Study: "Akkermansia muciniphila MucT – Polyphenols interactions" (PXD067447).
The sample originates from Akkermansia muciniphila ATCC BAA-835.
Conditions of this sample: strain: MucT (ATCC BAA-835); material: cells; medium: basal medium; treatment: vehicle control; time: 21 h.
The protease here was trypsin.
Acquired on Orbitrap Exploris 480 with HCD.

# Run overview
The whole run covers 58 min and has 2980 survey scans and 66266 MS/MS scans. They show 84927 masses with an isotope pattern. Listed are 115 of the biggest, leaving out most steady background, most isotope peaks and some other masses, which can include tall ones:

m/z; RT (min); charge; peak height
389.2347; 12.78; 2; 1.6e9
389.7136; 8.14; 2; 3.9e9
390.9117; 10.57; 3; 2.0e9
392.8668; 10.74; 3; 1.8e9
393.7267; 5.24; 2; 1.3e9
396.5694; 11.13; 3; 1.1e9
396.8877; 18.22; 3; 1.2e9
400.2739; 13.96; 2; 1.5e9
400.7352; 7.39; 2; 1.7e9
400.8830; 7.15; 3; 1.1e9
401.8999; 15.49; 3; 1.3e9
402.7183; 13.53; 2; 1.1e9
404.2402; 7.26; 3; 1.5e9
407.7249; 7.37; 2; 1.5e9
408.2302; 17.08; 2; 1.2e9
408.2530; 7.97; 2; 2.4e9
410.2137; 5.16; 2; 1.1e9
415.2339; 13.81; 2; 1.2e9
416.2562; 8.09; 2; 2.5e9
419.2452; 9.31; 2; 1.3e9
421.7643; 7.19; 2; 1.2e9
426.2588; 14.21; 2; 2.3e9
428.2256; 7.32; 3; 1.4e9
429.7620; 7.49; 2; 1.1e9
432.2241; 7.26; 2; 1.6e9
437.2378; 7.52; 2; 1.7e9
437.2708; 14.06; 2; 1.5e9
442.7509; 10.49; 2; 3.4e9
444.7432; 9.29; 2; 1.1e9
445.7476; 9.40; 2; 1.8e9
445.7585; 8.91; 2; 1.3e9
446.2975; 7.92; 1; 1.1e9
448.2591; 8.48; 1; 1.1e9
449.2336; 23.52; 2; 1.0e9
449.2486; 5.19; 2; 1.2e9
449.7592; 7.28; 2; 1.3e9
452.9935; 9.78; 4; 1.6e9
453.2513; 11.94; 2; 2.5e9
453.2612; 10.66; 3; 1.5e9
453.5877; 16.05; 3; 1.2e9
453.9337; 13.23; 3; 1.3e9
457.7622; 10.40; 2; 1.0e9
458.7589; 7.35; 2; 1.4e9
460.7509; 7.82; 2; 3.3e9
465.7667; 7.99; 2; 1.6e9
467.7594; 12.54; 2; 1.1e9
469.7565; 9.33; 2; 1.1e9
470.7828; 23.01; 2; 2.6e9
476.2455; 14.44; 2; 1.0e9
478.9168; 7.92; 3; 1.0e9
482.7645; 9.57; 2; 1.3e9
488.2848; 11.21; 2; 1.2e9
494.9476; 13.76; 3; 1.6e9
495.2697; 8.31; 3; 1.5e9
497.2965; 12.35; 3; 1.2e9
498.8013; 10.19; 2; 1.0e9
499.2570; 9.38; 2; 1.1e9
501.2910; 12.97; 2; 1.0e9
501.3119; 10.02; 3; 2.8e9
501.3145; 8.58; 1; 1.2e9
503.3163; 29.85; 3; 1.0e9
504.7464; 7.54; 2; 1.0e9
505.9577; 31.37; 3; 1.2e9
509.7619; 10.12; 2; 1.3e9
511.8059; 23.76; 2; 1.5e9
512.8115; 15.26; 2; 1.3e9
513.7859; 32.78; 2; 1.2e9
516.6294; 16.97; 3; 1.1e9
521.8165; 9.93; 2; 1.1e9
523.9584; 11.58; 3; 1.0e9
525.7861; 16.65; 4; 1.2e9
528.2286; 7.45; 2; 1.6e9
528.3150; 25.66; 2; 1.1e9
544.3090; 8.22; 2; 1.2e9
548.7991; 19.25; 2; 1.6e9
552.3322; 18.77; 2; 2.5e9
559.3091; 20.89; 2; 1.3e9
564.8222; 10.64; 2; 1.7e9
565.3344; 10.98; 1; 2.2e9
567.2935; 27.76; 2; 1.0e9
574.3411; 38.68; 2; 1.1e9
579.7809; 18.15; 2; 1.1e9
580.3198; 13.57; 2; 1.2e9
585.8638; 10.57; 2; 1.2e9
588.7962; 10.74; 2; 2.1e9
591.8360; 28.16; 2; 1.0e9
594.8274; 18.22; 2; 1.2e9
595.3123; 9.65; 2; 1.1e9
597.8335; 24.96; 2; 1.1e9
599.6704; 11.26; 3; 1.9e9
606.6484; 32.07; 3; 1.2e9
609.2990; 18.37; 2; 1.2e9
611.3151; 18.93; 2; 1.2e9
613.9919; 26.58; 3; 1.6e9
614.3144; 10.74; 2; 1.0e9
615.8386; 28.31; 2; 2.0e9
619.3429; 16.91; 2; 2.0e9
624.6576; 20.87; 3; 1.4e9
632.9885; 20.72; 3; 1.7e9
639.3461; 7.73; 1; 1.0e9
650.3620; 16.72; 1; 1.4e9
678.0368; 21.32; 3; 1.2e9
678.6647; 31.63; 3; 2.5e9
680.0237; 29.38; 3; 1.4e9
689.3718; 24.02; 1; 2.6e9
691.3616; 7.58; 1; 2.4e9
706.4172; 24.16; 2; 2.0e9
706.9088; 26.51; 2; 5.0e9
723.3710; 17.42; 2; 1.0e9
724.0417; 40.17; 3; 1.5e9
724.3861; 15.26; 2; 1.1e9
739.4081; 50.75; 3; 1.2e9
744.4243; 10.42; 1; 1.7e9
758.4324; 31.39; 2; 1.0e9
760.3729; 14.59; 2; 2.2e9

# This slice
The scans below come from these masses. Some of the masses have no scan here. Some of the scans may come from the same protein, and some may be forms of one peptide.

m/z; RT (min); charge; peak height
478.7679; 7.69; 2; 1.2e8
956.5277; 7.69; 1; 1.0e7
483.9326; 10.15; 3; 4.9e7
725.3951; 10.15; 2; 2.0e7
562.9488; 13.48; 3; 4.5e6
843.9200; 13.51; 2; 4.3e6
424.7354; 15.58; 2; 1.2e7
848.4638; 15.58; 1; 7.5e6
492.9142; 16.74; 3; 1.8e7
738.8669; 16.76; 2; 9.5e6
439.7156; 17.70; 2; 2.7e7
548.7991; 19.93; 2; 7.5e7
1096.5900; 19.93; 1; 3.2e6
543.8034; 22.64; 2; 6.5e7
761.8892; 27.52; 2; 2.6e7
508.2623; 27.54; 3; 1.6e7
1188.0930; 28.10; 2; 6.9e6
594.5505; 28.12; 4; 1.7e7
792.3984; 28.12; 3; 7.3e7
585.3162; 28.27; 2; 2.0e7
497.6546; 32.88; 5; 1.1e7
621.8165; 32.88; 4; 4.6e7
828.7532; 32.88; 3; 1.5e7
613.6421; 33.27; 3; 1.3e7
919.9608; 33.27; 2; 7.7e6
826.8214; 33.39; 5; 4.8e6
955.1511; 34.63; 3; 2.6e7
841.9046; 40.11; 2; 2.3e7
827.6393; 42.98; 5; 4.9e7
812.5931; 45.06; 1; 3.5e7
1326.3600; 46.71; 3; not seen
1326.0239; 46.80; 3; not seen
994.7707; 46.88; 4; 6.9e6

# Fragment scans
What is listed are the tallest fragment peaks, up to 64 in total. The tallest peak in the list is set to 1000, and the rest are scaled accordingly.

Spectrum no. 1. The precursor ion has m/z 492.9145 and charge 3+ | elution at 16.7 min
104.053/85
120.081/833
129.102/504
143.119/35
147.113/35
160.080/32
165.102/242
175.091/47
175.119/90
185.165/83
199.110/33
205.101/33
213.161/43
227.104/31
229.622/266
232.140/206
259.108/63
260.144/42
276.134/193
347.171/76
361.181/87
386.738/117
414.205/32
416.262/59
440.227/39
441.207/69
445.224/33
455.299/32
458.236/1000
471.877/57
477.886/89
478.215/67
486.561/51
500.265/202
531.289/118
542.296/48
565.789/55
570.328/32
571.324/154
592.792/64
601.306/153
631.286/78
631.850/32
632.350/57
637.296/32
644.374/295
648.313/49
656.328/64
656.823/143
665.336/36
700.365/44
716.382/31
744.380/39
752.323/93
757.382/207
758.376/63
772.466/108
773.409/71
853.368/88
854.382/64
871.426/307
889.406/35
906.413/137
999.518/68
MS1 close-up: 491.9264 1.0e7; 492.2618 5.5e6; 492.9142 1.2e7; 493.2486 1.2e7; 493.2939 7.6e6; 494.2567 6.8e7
Peptide call: FQAMKNGEIPEGR - 0.99
Protein: Glutamine--tRNA ligase (glnS, B2UNE7)
Peak labels: 104.053: imm(M) | 120.081: imm(F) | 175.119: y1 | 199.110: int(PE-CO) | 227.104: int(PE) | 229.622: y4^2+ | 232.140: y2 | 259.108: b2-NH3 | 260.144: int(MK) | 276.134: b2 | 347.171: b3 | 361.181: y3 | 440.227: y4-H2O | 441.207: y4-NH3 | 445.224: int(AMKN) | 458.236: y4 | 478.215: b4 | 500.265: y9^2+ | 565.789: y10^2+ | 571.324: y5 | 592.792: y11-NH3^2+ | 601.306: y11^2+ | 656.328: y12-H2O^2+ | 656.823: y12-NH3^2+ | 665.336: y12^2+ | 700.365: y6 | 757.382: y7 | 871.426: y8 | 906.413: b8 | 999.518: y9
Probably mixed in: GGVKLDLQR, 2+, precursor 493.29. Ions: 416.262: y3 | 455.299: b5 | 531.289: y4 | 570.328: b6 | 644.374: y5 | 772.466: y6

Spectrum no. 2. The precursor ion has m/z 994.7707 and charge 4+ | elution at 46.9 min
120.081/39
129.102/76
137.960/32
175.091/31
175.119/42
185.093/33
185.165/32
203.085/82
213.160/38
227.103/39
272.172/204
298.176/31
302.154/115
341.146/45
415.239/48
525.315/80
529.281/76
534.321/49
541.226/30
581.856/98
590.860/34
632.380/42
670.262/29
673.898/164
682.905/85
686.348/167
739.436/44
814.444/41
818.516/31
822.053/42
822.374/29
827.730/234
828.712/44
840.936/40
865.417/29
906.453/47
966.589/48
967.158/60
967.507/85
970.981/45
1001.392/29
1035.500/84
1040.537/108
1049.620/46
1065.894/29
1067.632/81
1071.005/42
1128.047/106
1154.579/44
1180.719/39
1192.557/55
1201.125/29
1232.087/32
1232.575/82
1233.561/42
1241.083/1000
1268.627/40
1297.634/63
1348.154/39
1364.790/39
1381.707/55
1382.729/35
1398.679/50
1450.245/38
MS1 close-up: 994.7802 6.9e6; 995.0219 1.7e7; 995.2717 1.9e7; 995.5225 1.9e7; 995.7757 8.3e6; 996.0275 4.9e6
Peptide call: MAVLNPLKVTITTLPENAEEMAEVLNNPEKPEEGVR - 0.99
Protein: Glutamine--tRNA ligase (glnS, B2UNE7)
Peak labels: 175.091: a2 | 175.119: y1 | 185.165: int(VL-CO) | 203.085: b2 | 213.160: int(VL) | 227.103: int(PE) | 302.154: b3 | 341.146: int(PEN) | 415.239: b4 | 525.315: b10-H2O^2+ | 529.281: b5 | 534.321: b10^2+ | 541.226: int(PENAE) | 581.856: b11-H2O^2+ | 590.860: b11^2+ | 632.380: b12-H2O^2+ | 682.905: b13-H2O^2+ | 686.348: y6 | 739.436: b14-H2O^2+ | 814.444: y7 | 827.730: y22^3+ | 840.936: y15^2+ | 865.417: y23^3+ | 906.453: y16^2+ | 966.589: b9 | 970.981: y17^2+ | 1035.500: y18^2+ | 1040.537: y9 | 1049.620: b10-H2O | 1067.632: b10 | 1071.005: y19^2+ | 1128.047: y20^2+ | 1154.579: y10 | 1180.719: b11 | 1192.557: y21^2+ | 1232.087: y22-H2O^2+ | 1232.575: y22-NH3^2+ | 1241.083: y22^2+ | 1268.627: y11 | 1297.634: y23^2+ | 1348.154: y24^2+ | 1364.790: b13-H2O | 1381.707: y12 | 1398.679: y25^2+

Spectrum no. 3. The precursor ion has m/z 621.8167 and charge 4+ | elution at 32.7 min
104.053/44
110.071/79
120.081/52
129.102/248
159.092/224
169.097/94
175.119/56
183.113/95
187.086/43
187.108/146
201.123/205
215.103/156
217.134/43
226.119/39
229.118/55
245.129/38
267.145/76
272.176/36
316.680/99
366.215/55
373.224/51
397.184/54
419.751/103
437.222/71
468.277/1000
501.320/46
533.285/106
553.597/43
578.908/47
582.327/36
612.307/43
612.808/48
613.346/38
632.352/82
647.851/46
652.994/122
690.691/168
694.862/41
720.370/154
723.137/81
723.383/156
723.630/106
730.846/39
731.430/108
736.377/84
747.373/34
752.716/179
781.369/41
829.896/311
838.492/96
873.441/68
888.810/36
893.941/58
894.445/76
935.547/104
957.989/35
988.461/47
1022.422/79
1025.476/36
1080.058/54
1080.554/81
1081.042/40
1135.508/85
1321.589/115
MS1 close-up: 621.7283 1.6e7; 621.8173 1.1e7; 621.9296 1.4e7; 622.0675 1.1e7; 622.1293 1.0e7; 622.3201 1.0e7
Peptide call: EVWIERDDFMLDPPKKYFR - 0.99
Protein: Glutamine--tRNA ligase (glnS, B2UNE7)
Peak labels: 104.053: imm(M) | 120.081: imm(F) | 159.092: imm(W) | 175.119: y1 | 201.123: a2 | 229.118: b2 | 397.184: b3-H2O | 419.751: y6^2+ | 468.277: y7^2+ | 582.327: y9^2+ | 613.346: y4 | 647.851: y10^2+ | 652.994: y15^3+ | 690.691: y16^3+ | 752.716: y17^3+ | 838.492: y6 | 935.547: y7 | 1025.476: b8-H2O | 1321.589: b10

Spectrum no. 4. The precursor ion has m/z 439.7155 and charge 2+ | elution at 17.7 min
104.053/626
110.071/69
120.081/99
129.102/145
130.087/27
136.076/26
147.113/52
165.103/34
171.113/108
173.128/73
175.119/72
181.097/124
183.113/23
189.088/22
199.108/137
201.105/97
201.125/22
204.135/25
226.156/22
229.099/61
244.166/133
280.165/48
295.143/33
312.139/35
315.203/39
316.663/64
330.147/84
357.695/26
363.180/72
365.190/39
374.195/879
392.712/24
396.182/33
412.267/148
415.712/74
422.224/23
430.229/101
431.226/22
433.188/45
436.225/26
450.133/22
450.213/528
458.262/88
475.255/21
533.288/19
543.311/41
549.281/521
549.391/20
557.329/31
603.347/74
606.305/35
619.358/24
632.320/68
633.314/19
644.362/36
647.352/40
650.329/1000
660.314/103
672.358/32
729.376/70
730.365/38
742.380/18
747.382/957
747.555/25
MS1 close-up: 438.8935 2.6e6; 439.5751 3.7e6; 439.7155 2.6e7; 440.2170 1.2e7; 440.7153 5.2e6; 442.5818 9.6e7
Peptide call: MPTVSGMR - 0.99
Protein: Glutamine--tRNA ligase (glnS, B2UNE7)
Peak labels: 104.053: imm(M) | 171.113: int(PT-CO) | 173.128: int(TV-CO) | 175.119: y1 | 181.097: int(PT-H2O) | 183.113: int(TV-H2O) | 199.108: int(PT) | 201.105: a2 | 201.125: int(TV) | 229.099: b2 | 312.139: b3-H2O | 316.663: y6-H2O^2+ | 330.147: b3 | 363.180: y3 | 365.190: y7-H2O^2+ | 374.195: y7^2+ | 433.188: y4-NH3 | 450.213: y4 | 549.281: y5 | 632.320: y6-H2O | 650.329: y6 | 729.376: y7-H2O | 747.382: y7
Probably mixed in: KITDVDTLDAPK, 3+, precursor 439.24. Ions: 147.113: y1 | 244.166: y2 | 315.203: y3 | 430.229: y4 | 458.262: b4 | 543.311: y5 | 557.329: b5 | 644.362: y6 | 672.358: b6

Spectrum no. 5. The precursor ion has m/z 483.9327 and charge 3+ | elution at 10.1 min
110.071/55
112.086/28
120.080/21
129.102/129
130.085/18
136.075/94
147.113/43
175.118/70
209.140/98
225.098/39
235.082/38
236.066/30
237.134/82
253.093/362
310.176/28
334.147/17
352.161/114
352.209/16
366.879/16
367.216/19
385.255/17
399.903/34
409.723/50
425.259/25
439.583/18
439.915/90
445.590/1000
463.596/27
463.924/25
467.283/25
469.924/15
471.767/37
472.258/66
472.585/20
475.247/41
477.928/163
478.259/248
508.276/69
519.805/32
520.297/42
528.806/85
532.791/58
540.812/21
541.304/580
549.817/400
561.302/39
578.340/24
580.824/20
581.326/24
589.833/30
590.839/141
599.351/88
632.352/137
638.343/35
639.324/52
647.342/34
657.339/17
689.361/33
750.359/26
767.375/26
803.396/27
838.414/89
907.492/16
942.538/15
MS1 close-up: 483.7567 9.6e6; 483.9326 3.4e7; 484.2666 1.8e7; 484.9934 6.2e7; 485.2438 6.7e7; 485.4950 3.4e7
Peptide call: DHVPGRRPVFNR - 0.90
Protein: Glutamine--tRNA ligase (glnS, B2UNE7)
Peak labels: 110.071: imm(H) | 112.086: imm(R-NH3) | 120.080: imm(F) | 175.118: y1 | 209.140: int(HV-CO) | 225.098: a2 | 235.082: b2-H2O | 237.134: int(HV) | 253.093: b2 | 334.147: b3-H2O | 352.161: b3 | 366.879: y9^3+ | 367.216: y9^3+ M+1 | 399.903: y10^3+ | 409.723: b7^2+ | 445.590: y11^3+ | 467.283: int(PGRR) | 477.928: parent-H2O^3+ | 478.259: parent-NH3^3+ | 541.304: y9-NH3^2+ | 549.817: y9^2+ | 590.839: y10-NH3^2+ | 599.351: y10^2+ | 632.352: y5 | 638.343: b11^2+
Probably mixed in: KAQMPTYK, 2+, precursor 483.76. Ions: 147.113: y1 | 310.176: y2 | 508.276: y4 | 657.339: b6 | 767.375: y6 | 838.414: y7

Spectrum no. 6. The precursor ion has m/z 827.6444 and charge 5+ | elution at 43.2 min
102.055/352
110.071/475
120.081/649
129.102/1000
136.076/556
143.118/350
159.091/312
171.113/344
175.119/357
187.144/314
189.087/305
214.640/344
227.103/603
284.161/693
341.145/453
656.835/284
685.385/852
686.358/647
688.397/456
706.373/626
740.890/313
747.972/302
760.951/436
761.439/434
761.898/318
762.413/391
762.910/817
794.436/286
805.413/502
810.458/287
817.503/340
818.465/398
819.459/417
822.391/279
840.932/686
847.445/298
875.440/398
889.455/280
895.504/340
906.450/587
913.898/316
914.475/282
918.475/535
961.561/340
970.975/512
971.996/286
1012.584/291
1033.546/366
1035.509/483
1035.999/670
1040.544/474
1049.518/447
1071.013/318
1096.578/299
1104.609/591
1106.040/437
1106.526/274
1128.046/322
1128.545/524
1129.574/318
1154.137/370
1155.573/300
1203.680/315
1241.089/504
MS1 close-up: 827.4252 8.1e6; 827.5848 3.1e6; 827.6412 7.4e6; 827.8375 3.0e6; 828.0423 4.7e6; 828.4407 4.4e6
Peptide call: RMAVLNPLKVTITTLPENAEEMAEVLNNPEKPEEGVR isolated at M+2 - 0.90
Protein: Glutamine--tRNA ligase (glnS, B2UNE7)
Peak labels: 102.055: imm(E) | 175.119: y1 | 341.145: int(PEN) | 685.385: b6 | 686.358: y6 | 688.397: b19^3+ | 740.890: y13^2+ | 760.951: b14-H2O^2+ | 761.439: b14-NH3^2+ | 805.413: y14^2+ | 817.503: b15-H2O^2+ | 840.932: y15^2+ | 895.504: b8 | 906.450: y16^2+ | 970.975: y17^2+ | 1035.509: y18^2+ | 1040.544: y9 | 1071.013: y19^2+ | 1128.046: y20^2+ | 1128.545: y20^2+ M+1 | 1241.089: y22^2+

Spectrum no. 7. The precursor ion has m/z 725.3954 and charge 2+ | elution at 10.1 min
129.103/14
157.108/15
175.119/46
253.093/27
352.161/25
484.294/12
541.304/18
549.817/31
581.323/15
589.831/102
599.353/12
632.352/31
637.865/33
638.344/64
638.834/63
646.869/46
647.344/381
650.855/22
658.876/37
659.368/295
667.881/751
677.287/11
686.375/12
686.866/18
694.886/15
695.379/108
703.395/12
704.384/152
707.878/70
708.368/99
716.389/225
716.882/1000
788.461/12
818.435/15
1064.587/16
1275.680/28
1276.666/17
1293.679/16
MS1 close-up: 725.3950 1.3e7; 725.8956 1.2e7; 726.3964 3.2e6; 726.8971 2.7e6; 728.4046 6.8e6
The same neutral mass as scan 5, at another charge and at about the same time. Recurring here: that scan's b2, b3, b11^2+, y1, y5, y9^2+ and y10^2+.
Peptide call: DHVPGRRPVFNR - 0.99
Protein: Glutamine--tRNA ligase (glnS, B2UNE7)
Peak labels: 157.108: y1-H2O | 175.119: y1 | 253.093: b2 | 352.161: b3 | 541.304: y9-NH3^2+ | 549.817: y9^2+ | 581.323: b10^2+ | 599.353: y10^2+ | 632.352: y5 | 638.344: b11^2+ | 659.368: y11-NH3^2+ | 667.881: y11^2+ | 716.389: parent-H2O^2+ | 716.882: parent-NH3^2+ | 788.461: y6 | 818.435: b7 | 1275.680: b11

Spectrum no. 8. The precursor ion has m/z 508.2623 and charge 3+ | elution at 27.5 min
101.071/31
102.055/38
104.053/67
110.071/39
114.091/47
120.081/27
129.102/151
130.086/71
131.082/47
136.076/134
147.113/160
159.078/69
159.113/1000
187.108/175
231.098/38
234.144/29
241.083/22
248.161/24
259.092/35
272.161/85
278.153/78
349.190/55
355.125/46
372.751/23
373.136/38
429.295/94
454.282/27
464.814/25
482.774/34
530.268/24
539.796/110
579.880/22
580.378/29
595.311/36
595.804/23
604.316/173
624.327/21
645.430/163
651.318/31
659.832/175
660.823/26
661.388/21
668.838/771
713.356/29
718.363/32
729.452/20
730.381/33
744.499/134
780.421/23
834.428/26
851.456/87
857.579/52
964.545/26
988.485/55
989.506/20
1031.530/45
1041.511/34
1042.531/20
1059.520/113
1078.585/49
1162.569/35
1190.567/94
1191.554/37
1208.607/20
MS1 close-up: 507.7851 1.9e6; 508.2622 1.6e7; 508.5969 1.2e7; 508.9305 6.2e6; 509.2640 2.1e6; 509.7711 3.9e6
Peptide call: SVEENLARFQAMK - 0.99
Protein: Glutamine--tRNA ligase (glnS, B2UNE7)
Peak labels: 101.071: imm(Q) | 102.055: imm(E) | 104.053: imm(M) | 120.081: imm(F) | 129.102: y1-H2O | 130.086: y1-NH3 | 147.113: y1 | 159.113: a2 | 187.108: b2 | 231.098: int(EE-CO) | 241.083: int(EE-H2O) | 259.092: int(EE) | 278.153: y2 | 349.190: y3 | 355.125: int(EEN-H2O) | 373.136: int(EEN) | 482.774: y8^2+ | 539.796: y9^2+ | 595.311: y10-H2O^2+ | 595.804: y10-NH3^2+ | 604.316: y10^2+ | 659.832: y11-H2O^2+ | 668.838: y11^2+ | 780.421: y6 | 834.428: y7-NH3 | 851.456: y7 | 964.545: y8 | 1078.585: y9

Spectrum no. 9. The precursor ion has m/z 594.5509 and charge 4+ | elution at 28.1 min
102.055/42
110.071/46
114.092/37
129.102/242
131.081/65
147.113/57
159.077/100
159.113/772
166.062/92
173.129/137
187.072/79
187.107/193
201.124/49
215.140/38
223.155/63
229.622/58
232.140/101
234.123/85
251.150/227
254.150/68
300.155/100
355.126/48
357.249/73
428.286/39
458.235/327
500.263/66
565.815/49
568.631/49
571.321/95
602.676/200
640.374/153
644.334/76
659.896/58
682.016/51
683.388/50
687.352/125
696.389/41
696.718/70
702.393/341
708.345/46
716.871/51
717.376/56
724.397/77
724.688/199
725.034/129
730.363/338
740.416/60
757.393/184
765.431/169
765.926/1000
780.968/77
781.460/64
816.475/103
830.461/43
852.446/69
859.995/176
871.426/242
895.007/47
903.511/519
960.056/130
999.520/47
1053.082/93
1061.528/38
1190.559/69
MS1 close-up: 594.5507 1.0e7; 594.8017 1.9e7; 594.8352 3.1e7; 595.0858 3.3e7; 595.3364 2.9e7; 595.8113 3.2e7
Compared with scan 1, this peptide measures about 898.45 Da heavier. Recurring here: that scan's y2, y4, y4^2+, y5, y8, y9 and y9^2+.
Peptide call: SVEENLARFQAMKNGEIPEGR - 0.99
Protein: Glutamine--tRNA ligase (glnS, B2UNE7)
Peak labels: 102.055: imm(E) | 159.113: a2 | 187.107: b2 | 229.622: y4^2+ | 232.140: y2 | 300.155: int(GEI) | 458.235: y4 | 500.263: y9^2+ | 568.631: y15^3+ | 571.321: y5 | 644.334: y17^3+ | 687.352: y18^3+ | 730.363: y19^3+ | 871.426: y8 | 999.520: y9

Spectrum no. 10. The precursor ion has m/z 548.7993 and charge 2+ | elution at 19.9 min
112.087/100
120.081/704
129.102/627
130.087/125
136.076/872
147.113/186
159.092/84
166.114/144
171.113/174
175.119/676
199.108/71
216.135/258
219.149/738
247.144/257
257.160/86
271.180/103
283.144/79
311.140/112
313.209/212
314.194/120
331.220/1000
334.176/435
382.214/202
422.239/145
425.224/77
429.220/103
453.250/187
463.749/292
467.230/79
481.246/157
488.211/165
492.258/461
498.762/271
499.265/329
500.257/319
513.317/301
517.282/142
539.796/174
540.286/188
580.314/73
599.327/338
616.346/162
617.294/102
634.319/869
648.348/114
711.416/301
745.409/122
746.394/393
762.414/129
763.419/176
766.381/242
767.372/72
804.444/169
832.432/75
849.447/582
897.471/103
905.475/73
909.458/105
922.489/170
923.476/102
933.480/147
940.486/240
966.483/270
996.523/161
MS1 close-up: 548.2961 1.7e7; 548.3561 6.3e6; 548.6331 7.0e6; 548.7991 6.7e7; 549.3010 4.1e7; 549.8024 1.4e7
Peptide call: LGYFVADRR - 0.99
Protein: Glutamine--tRNA ligase (glnS, B2UNE7)
Peak labels: 112.087: imm(R-NH3) | 120.081: imm(F) | 136.076: imm(Y) | 171.113: b2 | 175.119: y1 | 219.149: int(FV-CO) | 247.144: int(FV) | 283.144: int(YF-CO) | 311.140: int(YF) | 313.209: y2-H2O | 314.194: y2-NH3 | 331.220: y2 | 334.176: b3 | 382.214: y6^2+ | 429.220: y3-NH3 | 453.250: a4 | 463.749: y7^2+ | 467.230: int(GYFV) | 481.246: b4 | 492.258: y8^2+ | 500.257: y4-NH3 | 517.282: y4 | 539.796: parent-H2O^2+ | 540.286: parent-NH3^2+ | 580.314: b5 | 599.327: y5-NH3 | 616.346: y5 | 745.409: y6-H2O | 746.394: y6-NH3 | 763.419: y6 | 766.381: b7 | 909.458: y7-NH3 | 922.489: b8 | 966.483: y8-NH3

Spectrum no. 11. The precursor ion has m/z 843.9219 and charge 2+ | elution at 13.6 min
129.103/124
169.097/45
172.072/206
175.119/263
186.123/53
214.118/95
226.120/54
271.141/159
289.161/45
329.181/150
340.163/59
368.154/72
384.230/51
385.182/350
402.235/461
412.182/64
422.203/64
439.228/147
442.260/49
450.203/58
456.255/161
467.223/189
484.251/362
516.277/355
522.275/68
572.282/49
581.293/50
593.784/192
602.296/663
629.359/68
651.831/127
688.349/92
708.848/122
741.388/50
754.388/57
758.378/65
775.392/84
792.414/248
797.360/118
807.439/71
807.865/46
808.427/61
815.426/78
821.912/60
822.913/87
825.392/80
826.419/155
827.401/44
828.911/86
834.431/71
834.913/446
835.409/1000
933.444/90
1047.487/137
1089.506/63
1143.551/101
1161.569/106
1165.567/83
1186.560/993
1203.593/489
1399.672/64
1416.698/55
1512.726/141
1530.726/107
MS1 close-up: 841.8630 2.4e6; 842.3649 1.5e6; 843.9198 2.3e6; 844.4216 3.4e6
Peptide call: GNVNVPGQESPYRNR - 0.99
Protein: Glutamine--tRNA ligase (glnS, B2UNE7)
Peak labels: 172.072: b2 | 175.119: y1 | 186.123: int(NV-CO) | 214.118: int(NV) | 271.141: b3 | 289.161: y2 | 368.154: b4-NH3 | 385.182: b4 | 412.182: int(PGQE) | 456.255: a5 | 467.223: b5-NH3 | 484.251: b5 | 593.784: y10-NH3^2+ | 602.296: y10^2+ | 651.831: y11^2+ | 688.349: y5-NH3 | 708.848: y12^2+ | 758.378: y13^2+ | 775.392: y6-NH3 | 792.414: y6 | 834.913: parent-H2O^2+ | 835.409: parent-NH3^2+ | 1089.506: y9-NH3 | 1186.560: y10-NH3 | 1203.593: y10 | 1399.672: y12-NH3 | 1416.698: y12 | 1512.726: b14

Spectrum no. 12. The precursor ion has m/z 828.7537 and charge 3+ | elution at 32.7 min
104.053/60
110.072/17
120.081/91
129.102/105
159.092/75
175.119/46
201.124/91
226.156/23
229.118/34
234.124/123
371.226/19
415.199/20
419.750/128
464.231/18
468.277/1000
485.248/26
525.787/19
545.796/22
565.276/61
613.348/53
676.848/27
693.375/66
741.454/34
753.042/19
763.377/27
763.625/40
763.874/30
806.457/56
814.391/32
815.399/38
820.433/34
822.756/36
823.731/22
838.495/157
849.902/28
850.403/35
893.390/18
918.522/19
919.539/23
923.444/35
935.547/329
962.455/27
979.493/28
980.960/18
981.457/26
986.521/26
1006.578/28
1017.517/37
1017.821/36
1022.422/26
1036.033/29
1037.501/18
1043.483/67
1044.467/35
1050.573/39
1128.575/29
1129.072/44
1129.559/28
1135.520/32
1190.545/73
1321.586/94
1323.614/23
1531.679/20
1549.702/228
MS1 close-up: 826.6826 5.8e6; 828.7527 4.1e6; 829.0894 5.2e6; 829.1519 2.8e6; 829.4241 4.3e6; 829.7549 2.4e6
Same neutral mass as scan 3, at another charge and at about the same time. The peaks in common include that scan's b2, b10, y1, y4, y6, y6^2+, y7 and y7^2+.
Peptide call: EVWIERDDFMLDPPKKYFR - 0.99
Protein: Glutamine--tRNA ligase (glnS, B2UNE7)
Peak labels: 104.053: imm(M) | 120.081: imm(F) | 159.092: imm(W) | 175.119: y1 | 201.124: a2 | 226.156: int(PK) | 229.118: b2 | 371.226: y5^2+ | 415.199: b3 | 419.750: y6^2+ | 468.277: y7^2+ | 485.248: y3 | 525.787: y8^2+ | 613.348: y4 | 822.756: parent-H2O^3+ | 838.495: y6 | 918.522: y7-NH3 | 935.547: y7 | 1043.483: b8 | 1050.573: y8 | 1128.575: y17^2+ | 1129.072: y17^2+ M+1 | 1190.545: b9 | 1321.586: b10 | 1531.679: b12-H2O | 1549.702: b12

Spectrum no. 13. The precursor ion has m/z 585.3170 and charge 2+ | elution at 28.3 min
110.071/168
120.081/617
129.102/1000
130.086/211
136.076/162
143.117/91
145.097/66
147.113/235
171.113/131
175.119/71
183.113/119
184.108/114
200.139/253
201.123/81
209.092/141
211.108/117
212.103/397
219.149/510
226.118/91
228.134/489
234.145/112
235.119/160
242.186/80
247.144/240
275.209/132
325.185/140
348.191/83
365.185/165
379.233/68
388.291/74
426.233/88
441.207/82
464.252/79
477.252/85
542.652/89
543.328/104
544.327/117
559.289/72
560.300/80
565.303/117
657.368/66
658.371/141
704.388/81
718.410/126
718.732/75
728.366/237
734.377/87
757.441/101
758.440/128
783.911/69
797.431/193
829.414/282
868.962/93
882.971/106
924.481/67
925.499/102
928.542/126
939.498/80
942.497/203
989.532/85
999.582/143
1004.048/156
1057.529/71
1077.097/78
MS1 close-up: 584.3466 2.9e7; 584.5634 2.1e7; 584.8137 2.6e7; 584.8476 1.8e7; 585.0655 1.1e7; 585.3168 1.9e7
Peptide call: LNLTYTVMSK - 0.99
Protein: Glutamine--tRNA ligase (glnS, B2UNE7)
Peak labels: 129.102: y1-H2O | 130.086: y1-NH3 | 136.076: imm(Y) | 147.113: y1 | 200.139: a2 | 211.108: b2-NH3 | 228.134: b2 | 234.145: y2 | 365.185: y3 | 464.252: y4 | 565.303: y5 | 728.366: y6 | 829.414: y7 | 924.481: y8-H2O | 942.497: y8

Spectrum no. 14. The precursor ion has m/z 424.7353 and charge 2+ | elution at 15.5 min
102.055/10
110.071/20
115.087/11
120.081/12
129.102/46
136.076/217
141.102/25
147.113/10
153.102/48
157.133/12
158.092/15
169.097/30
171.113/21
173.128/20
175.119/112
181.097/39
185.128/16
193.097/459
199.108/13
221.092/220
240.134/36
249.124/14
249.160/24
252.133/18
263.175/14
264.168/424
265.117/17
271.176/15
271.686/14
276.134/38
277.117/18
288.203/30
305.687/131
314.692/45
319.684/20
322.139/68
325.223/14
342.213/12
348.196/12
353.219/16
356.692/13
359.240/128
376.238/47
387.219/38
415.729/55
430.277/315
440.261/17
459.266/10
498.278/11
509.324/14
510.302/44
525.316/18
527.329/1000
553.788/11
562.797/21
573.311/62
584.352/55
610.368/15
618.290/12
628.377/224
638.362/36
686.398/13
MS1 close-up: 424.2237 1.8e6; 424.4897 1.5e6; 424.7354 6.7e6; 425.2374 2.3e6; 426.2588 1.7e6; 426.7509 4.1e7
Peptide call: GYTPAAIR - 0.99
Protein: Glutamine--tRNA ligase (glnS, B2UNE7)
Peak labels: 136.076: imm(Y) | 141.102: int(PA-CO) | 157.133: int(AI-CO) | 158.092: y1-NH3 | 169.097: int(PA) | 171.113: int(TP-CO) | 175.119: y1 | 181.097: int(TP-H2O) | 185.128: int(AI) | 193.097: a2 | 199.108: int(TP) | 221.092: b2 | 240.134: int(PAA) | 264.168: y5^2+ | 265.117: int(YT) | 271.176: y2-NH3 | 288.203: y2 | 305.687: y6-H2O^2+ | 314.692: y6^2+ | 322.139: b3 | 342.213: y3-NH3 | 353.219: int(PAAI) | 359.240: y3 | 387.219: y7-H2O^2+ | 415.729: parent-H2O^2+ | 430.277: y4 | 510.302: y5-NH3 | 527.329: y5 | 610.368: y6-H2O | 628.377: y6

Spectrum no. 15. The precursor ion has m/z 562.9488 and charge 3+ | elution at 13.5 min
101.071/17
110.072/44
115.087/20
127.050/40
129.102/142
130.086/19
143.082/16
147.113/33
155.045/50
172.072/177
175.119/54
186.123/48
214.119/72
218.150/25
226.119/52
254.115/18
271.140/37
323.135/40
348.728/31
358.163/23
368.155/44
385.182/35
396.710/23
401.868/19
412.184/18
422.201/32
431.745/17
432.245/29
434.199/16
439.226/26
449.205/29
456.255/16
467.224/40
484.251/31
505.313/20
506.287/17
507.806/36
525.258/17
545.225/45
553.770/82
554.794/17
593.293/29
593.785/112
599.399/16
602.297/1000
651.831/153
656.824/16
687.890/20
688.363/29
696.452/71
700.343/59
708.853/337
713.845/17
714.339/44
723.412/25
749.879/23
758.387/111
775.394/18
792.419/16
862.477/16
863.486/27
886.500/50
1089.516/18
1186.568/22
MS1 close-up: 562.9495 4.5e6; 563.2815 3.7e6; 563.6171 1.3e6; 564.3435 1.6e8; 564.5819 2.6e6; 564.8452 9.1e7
The same neutral mass as scan 11, at another charge and at about the same time. The peaks in common include that scan's b4, b5, y1, y6, y10^2+, y11^2+, y12^2+ and y13^2+.
Peptide call: GNVNVPGQESPYRNR - 0.99
Protein: Glutamine--tRNA ligase (glnS, B2UNE7)
Peak labels: 101.071: imm(Q) | 155.045: b2-NH3 | 172.072: b2 | 175.119: y1 | 186.123: int(NV-CO) | 214.119: int(NV) | 254.115: b3-NH3 | 271.140: b3 | 368.155: b4-NH3 | 385.182: b4 | 396.710: y6^2+ | 412.184: int(PGQE) | 456.255: a5 | 467.224: b5-NH3 | 484.251: b5 | 525.258: y8^2+ | 553.770: y9^2+ | 593.293: y10-H2O^2+ | 593.785: y10-NH3^2+ | 602.297: y10^2+ | 651.831: y11^2+ | 700.343: y12-NH3^2+ | 708.853: y12^2+ | 749.879: y13-NH3^2+ | 758.387: y13^2+ | 792.419: y6 | 1089.516: y9-NH3 | 1186.568: y10-NH3

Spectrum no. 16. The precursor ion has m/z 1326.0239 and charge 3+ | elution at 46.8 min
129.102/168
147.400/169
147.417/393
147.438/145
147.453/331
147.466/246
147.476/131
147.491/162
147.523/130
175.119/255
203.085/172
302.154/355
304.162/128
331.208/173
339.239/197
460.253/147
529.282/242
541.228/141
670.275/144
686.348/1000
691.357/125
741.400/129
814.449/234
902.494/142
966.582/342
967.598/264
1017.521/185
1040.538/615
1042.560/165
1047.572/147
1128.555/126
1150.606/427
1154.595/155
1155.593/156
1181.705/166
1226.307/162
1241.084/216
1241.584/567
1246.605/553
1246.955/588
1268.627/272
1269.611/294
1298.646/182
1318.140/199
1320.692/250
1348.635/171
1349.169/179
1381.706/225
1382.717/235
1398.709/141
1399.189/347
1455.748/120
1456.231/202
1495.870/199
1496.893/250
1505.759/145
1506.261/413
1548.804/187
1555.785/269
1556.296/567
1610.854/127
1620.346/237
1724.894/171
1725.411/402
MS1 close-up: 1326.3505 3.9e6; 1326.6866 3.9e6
Same neutral mass as scan 2, at another charge and at about the same time. The peaks in common include that scan's y1, y6, y7, y9, y10, y11, y12 and y22^2+.
Peptide call: MAVLNPLKVTITTLPENAEEMAEVLNNPEKPEEGVR - 0.90
Protein: Glutamine--tRNA ligase (glnS, B2UNE7)
Peak labels: 175.119: y1 | 203.085: b2 | 302.154: b3 | 331.208: y3 | 339.239: int(PLK) | 460.253: y4 | 529.282: b5 | 541.228: int(PENAE) | 686.348: y6 | 691.357: y12^2+ | 814.449: y7 | 966.582: b9 | 1040.538: y9 | 1154.595: y10 | 1155.593: y10 M+1 | 1241.084: y22^2+ | 1241.584: y22^2+ M+1 | 1268.627: y11 | 1381.706: y12 | 1382.717: y12 M+1 | 1505.759: y27^2+ | 1506.261: y27^2+ M+1

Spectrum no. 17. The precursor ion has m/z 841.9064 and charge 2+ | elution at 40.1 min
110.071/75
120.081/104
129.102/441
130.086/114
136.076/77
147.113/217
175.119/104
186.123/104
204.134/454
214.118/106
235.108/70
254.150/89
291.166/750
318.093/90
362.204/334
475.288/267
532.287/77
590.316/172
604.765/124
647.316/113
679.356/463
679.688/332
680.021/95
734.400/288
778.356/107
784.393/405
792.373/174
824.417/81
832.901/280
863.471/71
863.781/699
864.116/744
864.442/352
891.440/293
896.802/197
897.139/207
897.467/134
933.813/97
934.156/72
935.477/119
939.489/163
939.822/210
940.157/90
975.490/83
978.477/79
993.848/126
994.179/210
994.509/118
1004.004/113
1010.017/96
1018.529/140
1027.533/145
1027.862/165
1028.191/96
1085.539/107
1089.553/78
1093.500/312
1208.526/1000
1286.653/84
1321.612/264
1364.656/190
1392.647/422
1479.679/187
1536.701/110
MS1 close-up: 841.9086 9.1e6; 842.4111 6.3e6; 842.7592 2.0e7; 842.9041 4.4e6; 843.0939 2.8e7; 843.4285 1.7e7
Peptide call: DFIRDMISDDLASGK - 0.99
Protein: Glutamine--tRNA ligase (glnS, B2UNE7)
Peak labels: 120.081: imm(F) | 129.102: y1-H2O | 130.086: y1-NH3 | 147.113: y1 | 186.123: y2-H2O | 204.134: y2 | 235.108: a2 | 291.166: y3 | 318.093: int(SDD) | 362.204: y4 | 475.288: y5 | 532.287: b4 | 590.316: y6 | 604.765: b10^2+ | 647.316: b5 | 778.356: b6 | 784.393: y14^2+ | 792.373: y8 | 832.901: parent-H2O^2+ | 891.440: b7 | 978.477: b8 | 1093.500: b9 | 1208.526: b10 | 1321.612: b11 | 1364.656: a12 | 1392.647: b12 | 1479.679: b13 | 1536.701: b14

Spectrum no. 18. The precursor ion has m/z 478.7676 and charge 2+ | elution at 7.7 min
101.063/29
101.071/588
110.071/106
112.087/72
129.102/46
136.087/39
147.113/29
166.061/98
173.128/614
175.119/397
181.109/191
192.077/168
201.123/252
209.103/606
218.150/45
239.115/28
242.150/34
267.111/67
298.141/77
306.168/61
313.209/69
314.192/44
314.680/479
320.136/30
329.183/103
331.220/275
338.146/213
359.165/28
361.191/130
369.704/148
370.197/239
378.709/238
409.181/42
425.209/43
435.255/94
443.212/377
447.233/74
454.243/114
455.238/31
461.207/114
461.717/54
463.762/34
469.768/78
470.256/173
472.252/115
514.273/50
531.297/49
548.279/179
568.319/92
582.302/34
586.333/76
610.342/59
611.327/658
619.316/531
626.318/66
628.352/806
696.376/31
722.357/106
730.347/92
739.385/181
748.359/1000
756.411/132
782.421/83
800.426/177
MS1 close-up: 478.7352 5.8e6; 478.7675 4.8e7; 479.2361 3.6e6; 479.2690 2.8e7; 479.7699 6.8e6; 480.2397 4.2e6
Peptide call: SLQPAERR - 0.99
Protein: Glutamine--tRNA ligase (glnS, B2UNE7)
Peak labels: 101.071: imm(Q) | 112.087: imm(R-NH3) | 173.128: a2 | 175.119: y1 | 201.123: b2 | 242.150: int(LQ) | 298.141: int(PAE) | 306.168: y5-NH3^2+ | 313.209: y2-H2O | 314.192: y2-NH3 | 314.680: y5^2+ | 329.183: b3 | 331.220: y2 | 369.704: y6-H2O^2+ | 370.197: y6-NH3^2+ | 378.709: y6^2+ | 435.255: y7^2+ | 454.243: int(PAER) | 470.256: parent-NH3^2+ | 514.273: y4-NH3 | 531.297: y4 | 610.342: y5-H2O | 611.327: y5-NH3 | 626.318: b6 | 628.352: y5 | 739.385: y6-NH3 | 756.411: y6 | 782.421: b7

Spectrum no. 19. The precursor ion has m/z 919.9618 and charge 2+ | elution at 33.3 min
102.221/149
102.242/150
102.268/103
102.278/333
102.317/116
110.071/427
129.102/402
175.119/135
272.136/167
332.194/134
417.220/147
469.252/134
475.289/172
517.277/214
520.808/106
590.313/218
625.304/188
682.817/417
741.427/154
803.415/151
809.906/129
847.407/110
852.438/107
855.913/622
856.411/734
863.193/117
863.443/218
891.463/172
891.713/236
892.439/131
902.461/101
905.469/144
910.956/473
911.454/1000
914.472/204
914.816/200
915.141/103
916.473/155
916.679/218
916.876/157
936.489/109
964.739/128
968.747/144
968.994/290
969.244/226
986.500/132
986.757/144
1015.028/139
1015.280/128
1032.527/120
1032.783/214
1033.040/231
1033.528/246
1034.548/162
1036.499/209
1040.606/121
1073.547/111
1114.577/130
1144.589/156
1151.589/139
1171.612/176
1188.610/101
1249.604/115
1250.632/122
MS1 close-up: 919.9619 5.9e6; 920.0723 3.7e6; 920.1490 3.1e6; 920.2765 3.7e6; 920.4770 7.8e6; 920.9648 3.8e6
Relative to scan 17, the neutral mass is about 156.11 Da heavier. The peaks in common include scan 17's y5 and y6. Shifted by that mass, divided by the ion's charge: scan 17's b5 to 803.415 (b6 here), b9 to 1249.604 (b10 here), b10^2+ to 682.817 (b11^2+ here).
Peptide call: RDFIRDMISDDLASGK - 0.90
Protein: Glutamine--tRNA ligase (glnS, B2UNE7)
Peak labels: 129.102: y1-H2O | 272.136: b2 | 475.289: y5 | 590.313: y6 | 625.304: b10^2+ | 682.817: b11^2+ | 803.415: b6 | 905.469: y9 | 910.956: parent-H2O^2+ | 911.454: parent-NH3^2+ | 1036.499: y10 | 1249.604: b10

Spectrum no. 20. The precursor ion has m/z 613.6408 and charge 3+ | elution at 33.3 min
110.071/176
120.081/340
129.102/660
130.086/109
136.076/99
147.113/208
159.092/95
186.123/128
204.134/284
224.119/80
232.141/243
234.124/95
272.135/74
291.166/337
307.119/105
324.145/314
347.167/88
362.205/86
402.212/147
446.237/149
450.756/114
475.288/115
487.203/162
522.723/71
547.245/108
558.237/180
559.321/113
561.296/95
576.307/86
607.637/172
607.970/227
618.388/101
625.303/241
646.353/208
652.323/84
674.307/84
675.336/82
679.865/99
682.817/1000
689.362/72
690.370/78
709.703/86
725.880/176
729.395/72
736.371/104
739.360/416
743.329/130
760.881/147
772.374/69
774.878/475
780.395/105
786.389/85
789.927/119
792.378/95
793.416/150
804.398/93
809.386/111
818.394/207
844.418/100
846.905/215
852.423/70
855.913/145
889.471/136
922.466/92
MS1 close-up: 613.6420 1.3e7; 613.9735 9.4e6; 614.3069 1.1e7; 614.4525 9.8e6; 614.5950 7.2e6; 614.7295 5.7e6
Same neutral mass as scan 19, in a different charge state and at about the same time. Recurring here: scan 19's b2, b10^2+, b11^2+ and y5.
Peptide call: RDFIRDMISDDLASGK - 0.99
Protein: Glutamine--tRNA ligase (glnS, B2UNE7)
Peak labels: 120.081: imm(F) | 129.102: y1-H2O | 130.086: y1-NH3 | 147.113: y1 | 186.123: y2-H2O | 204.134: y2 | 272.135: b2 | 291.166: y3 | 362.205: y4 | 402.212: b6^2+ | 475.288: y5 | 607.637: parent-H2O^3+ | 607.970: parent-NH3^3+ | 625.303: b10^2+ | 674.307: b11-NH3^2+ | 682.817: b11^2+ | 739.360: b12^2+ | 774.878: b13^2+ | 786.389: b6-NH3 | 792.378: y8 | 809.386: b14-H2O^2+ | 818.394: b14^2+ | 846.905: b15^2+
Probably mixed in: WHPGKGVGMGRDYTIFSLVDGR, 4+, precursor 612.81. Ions: 232.141: y2 | 324.145: b2 | 347.167: y3 | 446.237: y4 | 559.321: y5 | 646.353: y6 | 793.416: y7

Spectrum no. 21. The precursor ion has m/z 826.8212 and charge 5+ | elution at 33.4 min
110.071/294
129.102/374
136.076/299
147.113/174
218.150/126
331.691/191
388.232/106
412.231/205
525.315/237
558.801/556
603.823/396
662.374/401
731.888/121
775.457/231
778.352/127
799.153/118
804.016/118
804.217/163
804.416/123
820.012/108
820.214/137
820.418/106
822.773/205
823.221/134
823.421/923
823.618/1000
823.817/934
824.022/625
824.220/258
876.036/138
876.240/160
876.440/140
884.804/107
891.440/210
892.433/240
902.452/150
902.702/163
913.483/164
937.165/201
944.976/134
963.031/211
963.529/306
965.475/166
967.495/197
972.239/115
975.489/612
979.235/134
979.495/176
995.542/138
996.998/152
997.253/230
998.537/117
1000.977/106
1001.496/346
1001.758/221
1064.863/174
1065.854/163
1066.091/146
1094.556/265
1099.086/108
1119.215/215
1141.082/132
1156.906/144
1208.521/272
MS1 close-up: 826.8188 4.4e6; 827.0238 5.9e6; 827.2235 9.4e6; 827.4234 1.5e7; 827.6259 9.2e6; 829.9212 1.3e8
Against scan 17, the neutral mass is about 2447.27 Da heavier. Recurring here: that scan's b6, b7, b10 and y1.
Peptide call: DFIRDMISDDLASGKHQAPVTRFPPEPNGYLHIGHAK - 0.99
Protein: Glutamine--tRNA ligase (glnS, B2UNE7)
Peak labels: 110.071: imm(H) | 129.102: y1-H2O | 136.076: imm(Y) | 147.113: y1 | 218.150: y2 | 331.691: y6^2+ | 388.232: y7^2+ | 412.231: y4 | 525.315: y5 | 603.823: y11^2+ | 662.374: y6 | 775.457: y7 | 778.352: b6 | 822.773: y22^3+ | 823.221: parent-H2O^5+ | 823.421: parent-NH3^5+ | 823.618: parent-NH3^5+ M+1 | 823.817: parent-NH3^5+ M+2 | 824.022: parent-NH3^5+ M+3 | 891.440: b7 | 892.433: b16-H2O^2+ | 913.483: y25^3+ | 937.165: y26^3+ | 967.495: y17^2+ | 975.489: b26^3+ | 995.542: y9 | 1000.977: b18^2+ | 1064.863: b29^3+ | 1119.215: b30^3+ | 1156.906: b31^3+ | 1208.521: b10

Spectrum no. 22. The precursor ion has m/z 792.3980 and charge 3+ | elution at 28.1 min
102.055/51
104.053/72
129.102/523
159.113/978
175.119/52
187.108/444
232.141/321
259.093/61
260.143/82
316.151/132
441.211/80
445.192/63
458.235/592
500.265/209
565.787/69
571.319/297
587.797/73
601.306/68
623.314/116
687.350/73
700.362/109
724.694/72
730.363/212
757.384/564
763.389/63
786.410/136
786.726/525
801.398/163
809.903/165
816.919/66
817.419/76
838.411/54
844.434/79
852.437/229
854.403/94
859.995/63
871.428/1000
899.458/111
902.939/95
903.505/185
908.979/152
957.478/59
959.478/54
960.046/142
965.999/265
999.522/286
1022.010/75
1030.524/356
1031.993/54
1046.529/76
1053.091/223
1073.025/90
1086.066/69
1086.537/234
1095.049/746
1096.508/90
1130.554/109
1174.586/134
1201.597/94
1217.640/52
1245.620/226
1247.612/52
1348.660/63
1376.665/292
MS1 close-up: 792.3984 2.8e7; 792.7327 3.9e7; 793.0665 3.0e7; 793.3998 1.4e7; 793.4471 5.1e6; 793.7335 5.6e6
The same neutral mass as scan 9, at another charge and at about the same time. Recurring here: scan 9's y2, y4, y5, y8, y9, y9^2+, y18^3+ and y19^3+.
Peptide call: SVEENLARFQAMKNGEIPEGR - 0.99
Protein: Glutamine--tRNA ligase (glnS, B2UNE7)
Peak labels: 102.055: imm(E) | 104.053: imm(M) | 159.113: a2 | 175.119: y1 | 187.108: b2 | 232.141: y2 | 259.093: int(EE) | 260.143: int(MK) | 316.151: b3 | 441.211: y4-NH3 | 445.192: b4 | 458.235: y4 | 500.265: y9^2+ | 565.787: y10^2+ | 571.319: y5 | 587.797: b10^2+ | 601.306: y11^2+ | 623.314: b11^2+ | 687.350: y18^3+ | 700.362: y6 | 730.363: y19^3+ | 757.384: y7 | 763.389: y20^3+ | 786.726: parent-NH3^3+ | 801.398: b14-NH3^2+ | 809.903: b14^2+ | 816.919: y14^2+ | 817.419: y14^2+ M+1 | 838.411: b15^2+ | 852.437: y15^2+ | 854.403: y8-NH3 | 871.428: y8 | 899.458: b8 | 902.939: b16^2+ | 908.979: y16^2+ | 957.478: y17-NH3^2+ | 959.478: b17^2+ | 965.999: y17^2+ | 999.522: y9 | 1022.010: y18-NH3^2+ | 1030.524: y18^2+ | 1046.529: b9 | 1086.537: y19-NH3^2+ | 1095.049: y19^2+ | 1130.554: y10 | 1174.586: b10 | 1201.597: y11 | 1245.620: b11 | 1348.660: a12 | 1376.665: b12

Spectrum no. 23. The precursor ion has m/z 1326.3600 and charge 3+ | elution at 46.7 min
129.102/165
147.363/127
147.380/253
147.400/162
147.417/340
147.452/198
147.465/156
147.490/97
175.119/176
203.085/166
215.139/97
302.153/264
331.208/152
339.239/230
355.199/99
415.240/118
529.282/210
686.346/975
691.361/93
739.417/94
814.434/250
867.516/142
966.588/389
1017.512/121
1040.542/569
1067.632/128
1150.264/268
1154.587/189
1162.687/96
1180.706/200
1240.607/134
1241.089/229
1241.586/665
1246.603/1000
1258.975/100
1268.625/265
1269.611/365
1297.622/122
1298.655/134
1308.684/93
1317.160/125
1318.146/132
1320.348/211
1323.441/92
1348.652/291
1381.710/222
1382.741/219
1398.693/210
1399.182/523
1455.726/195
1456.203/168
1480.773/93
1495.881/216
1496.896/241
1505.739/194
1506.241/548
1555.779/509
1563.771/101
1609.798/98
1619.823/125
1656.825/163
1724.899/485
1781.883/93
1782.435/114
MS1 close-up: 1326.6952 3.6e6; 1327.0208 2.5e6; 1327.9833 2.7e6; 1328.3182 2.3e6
Compared with scan 2, the neutral mass is about 1.00 Da heavier. The peaks in common include that scan's b11, y1, y6, y7, y9, y10, y11 and y12. Moved by the same mass, divided by the ion's charge: scan 2's y22^2+ to 1241.586, y24^2+ to 1348.652, y25^2+ to 1399.182.
Peptide call: MAVLNPLKVTITTLPEN[Deamidated]AEEMAEVLNNPEKPEEGVR - 0.70
Protein: Glutamine--tRNA ligase (glnS, B2UNE7), if the peptide is right
Peak labels: 175.119: y1 | 203.085: b2 | 215.139: int(TI) | 302.153: b3 | 331.208: y3 | 339.239: int(PLK) | 355.199: int(PEK) | 415.240: b4 | 529.282: b5 | 686.346: y6 | 691.361: y12^2+ | 739.417: b7 | 814.434: y7 | 867.516: b8 | 966.588: b9 | 1040.542: y9 | 1067.632: b10 | 1154.587: y10 | 1162.687: b11-H2O | 1180.706: b11 | 1240.607: b23-NH3^2+ | 1241.586: y22^2+ | 1268.625: y11 | 1298.655: b24^2+ | 1320.348: parent-H2O^3+ | 1348.652: y24^2+ | 1381.710: y12 | 1399.182: y25^2+ | 1455.726: y26^2+ | 1480.773: y13 | 1495.881: b14 | 1496.896: b14 M+1 | 1506.241: y27^2+ | 1555.779: y28^2+ | 1609.798: y14 | 1619.823: y29^2+ | 1724.899: y31^2+ | 1781.883: y32^2+

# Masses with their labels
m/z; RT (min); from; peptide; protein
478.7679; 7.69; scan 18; SLQPAERR; glnS
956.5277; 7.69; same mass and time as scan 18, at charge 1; SLQPAERR; glnS
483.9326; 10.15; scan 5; DHVPGRRPVFNR; glnS
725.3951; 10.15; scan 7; DHVPGRRPVFNR; glnS
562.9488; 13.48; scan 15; GNVNVPGQESPYRNR; glnS
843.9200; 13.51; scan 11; GNVNVPGQESPYRNR; glnS
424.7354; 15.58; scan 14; GYTPAAIR; glnS
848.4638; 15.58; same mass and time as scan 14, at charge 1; GYTPAAIR; glnS
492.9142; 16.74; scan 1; FQAMKNGEIPEGR; glnS
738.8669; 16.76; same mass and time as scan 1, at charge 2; FQAMKNGEIPEGR; glnS
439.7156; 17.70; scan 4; MPTVSGMR; glnS
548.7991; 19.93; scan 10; LGYFVADRR; glnS
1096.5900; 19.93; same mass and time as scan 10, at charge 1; LGYFVADRR; glnS
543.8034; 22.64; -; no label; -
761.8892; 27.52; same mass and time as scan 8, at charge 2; SVEENLARFQAMK; glnS
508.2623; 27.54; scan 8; SVEENLARFQAMK; glnS
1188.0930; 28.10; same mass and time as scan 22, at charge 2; SVEENLARFQAMKNGEIPEGR; glnS
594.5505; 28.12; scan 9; SVEENLARFQAMKNGEIPEGR; glnS
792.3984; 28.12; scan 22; SVEENLARFQAMKNGEIPEGR; glnS
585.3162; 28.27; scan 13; LNLTYTVMSK; glnS
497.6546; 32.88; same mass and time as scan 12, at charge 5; EVWIERDDFMLDPPKKYFR; glnS
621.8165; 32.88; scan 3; EVWIERDDFMLDPPKKYFR; glnS
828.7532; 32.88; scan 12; EVWIERDDFMLDPPKKYFR; glnS
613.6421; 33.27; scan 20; RDFIRDMISDDLASGK; glnS
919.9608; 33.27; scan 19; RDFIRDMISDDLASGK; glnS
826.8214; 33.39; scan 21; DFIRDMISDDLASGKHQAPVTRFPPEPNGYLHIGHAK; glnS
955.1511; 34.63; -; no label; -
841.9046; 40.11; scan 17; DFIRDMISDDLASGK; glnS
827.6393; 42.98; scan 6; RMAVLNPLKVTITTLPENAEEMAEVLNNPEKPEEGVR isolated at M+2; glnS
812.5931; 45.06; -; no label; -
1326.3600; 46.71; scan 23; MAVLNPLKVTITTLPEN[Deamidated]AEEMAEVLNNPEKPEEGVR (uncertain); glnS, if the peptide is right
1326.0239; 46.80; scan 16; MAVLNPLKVTITTLPENAEEMAEVLNNPEKPEEGVR; glnS
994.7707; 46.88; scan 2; MAVLNPLKVTITTLPENAEEMAEVLNNPEKPEEGVR; glnS

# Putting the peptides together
- Scans 1, 2, 3, 4, 5, 6, 7, 8, 9, 10, 11, 12, 13, 14, 15, 16, 17, 18, 19, 20, 21 and 22: 16 peptides of Glutamine--tRNA ligase (glnS, B2UNE7). These scans cover residues 2-46, 136-171, 263-272, 292-299, 302-309, 344-380, 387-405 and 526-546 of its 559 residues. Scan 23 may belong here too.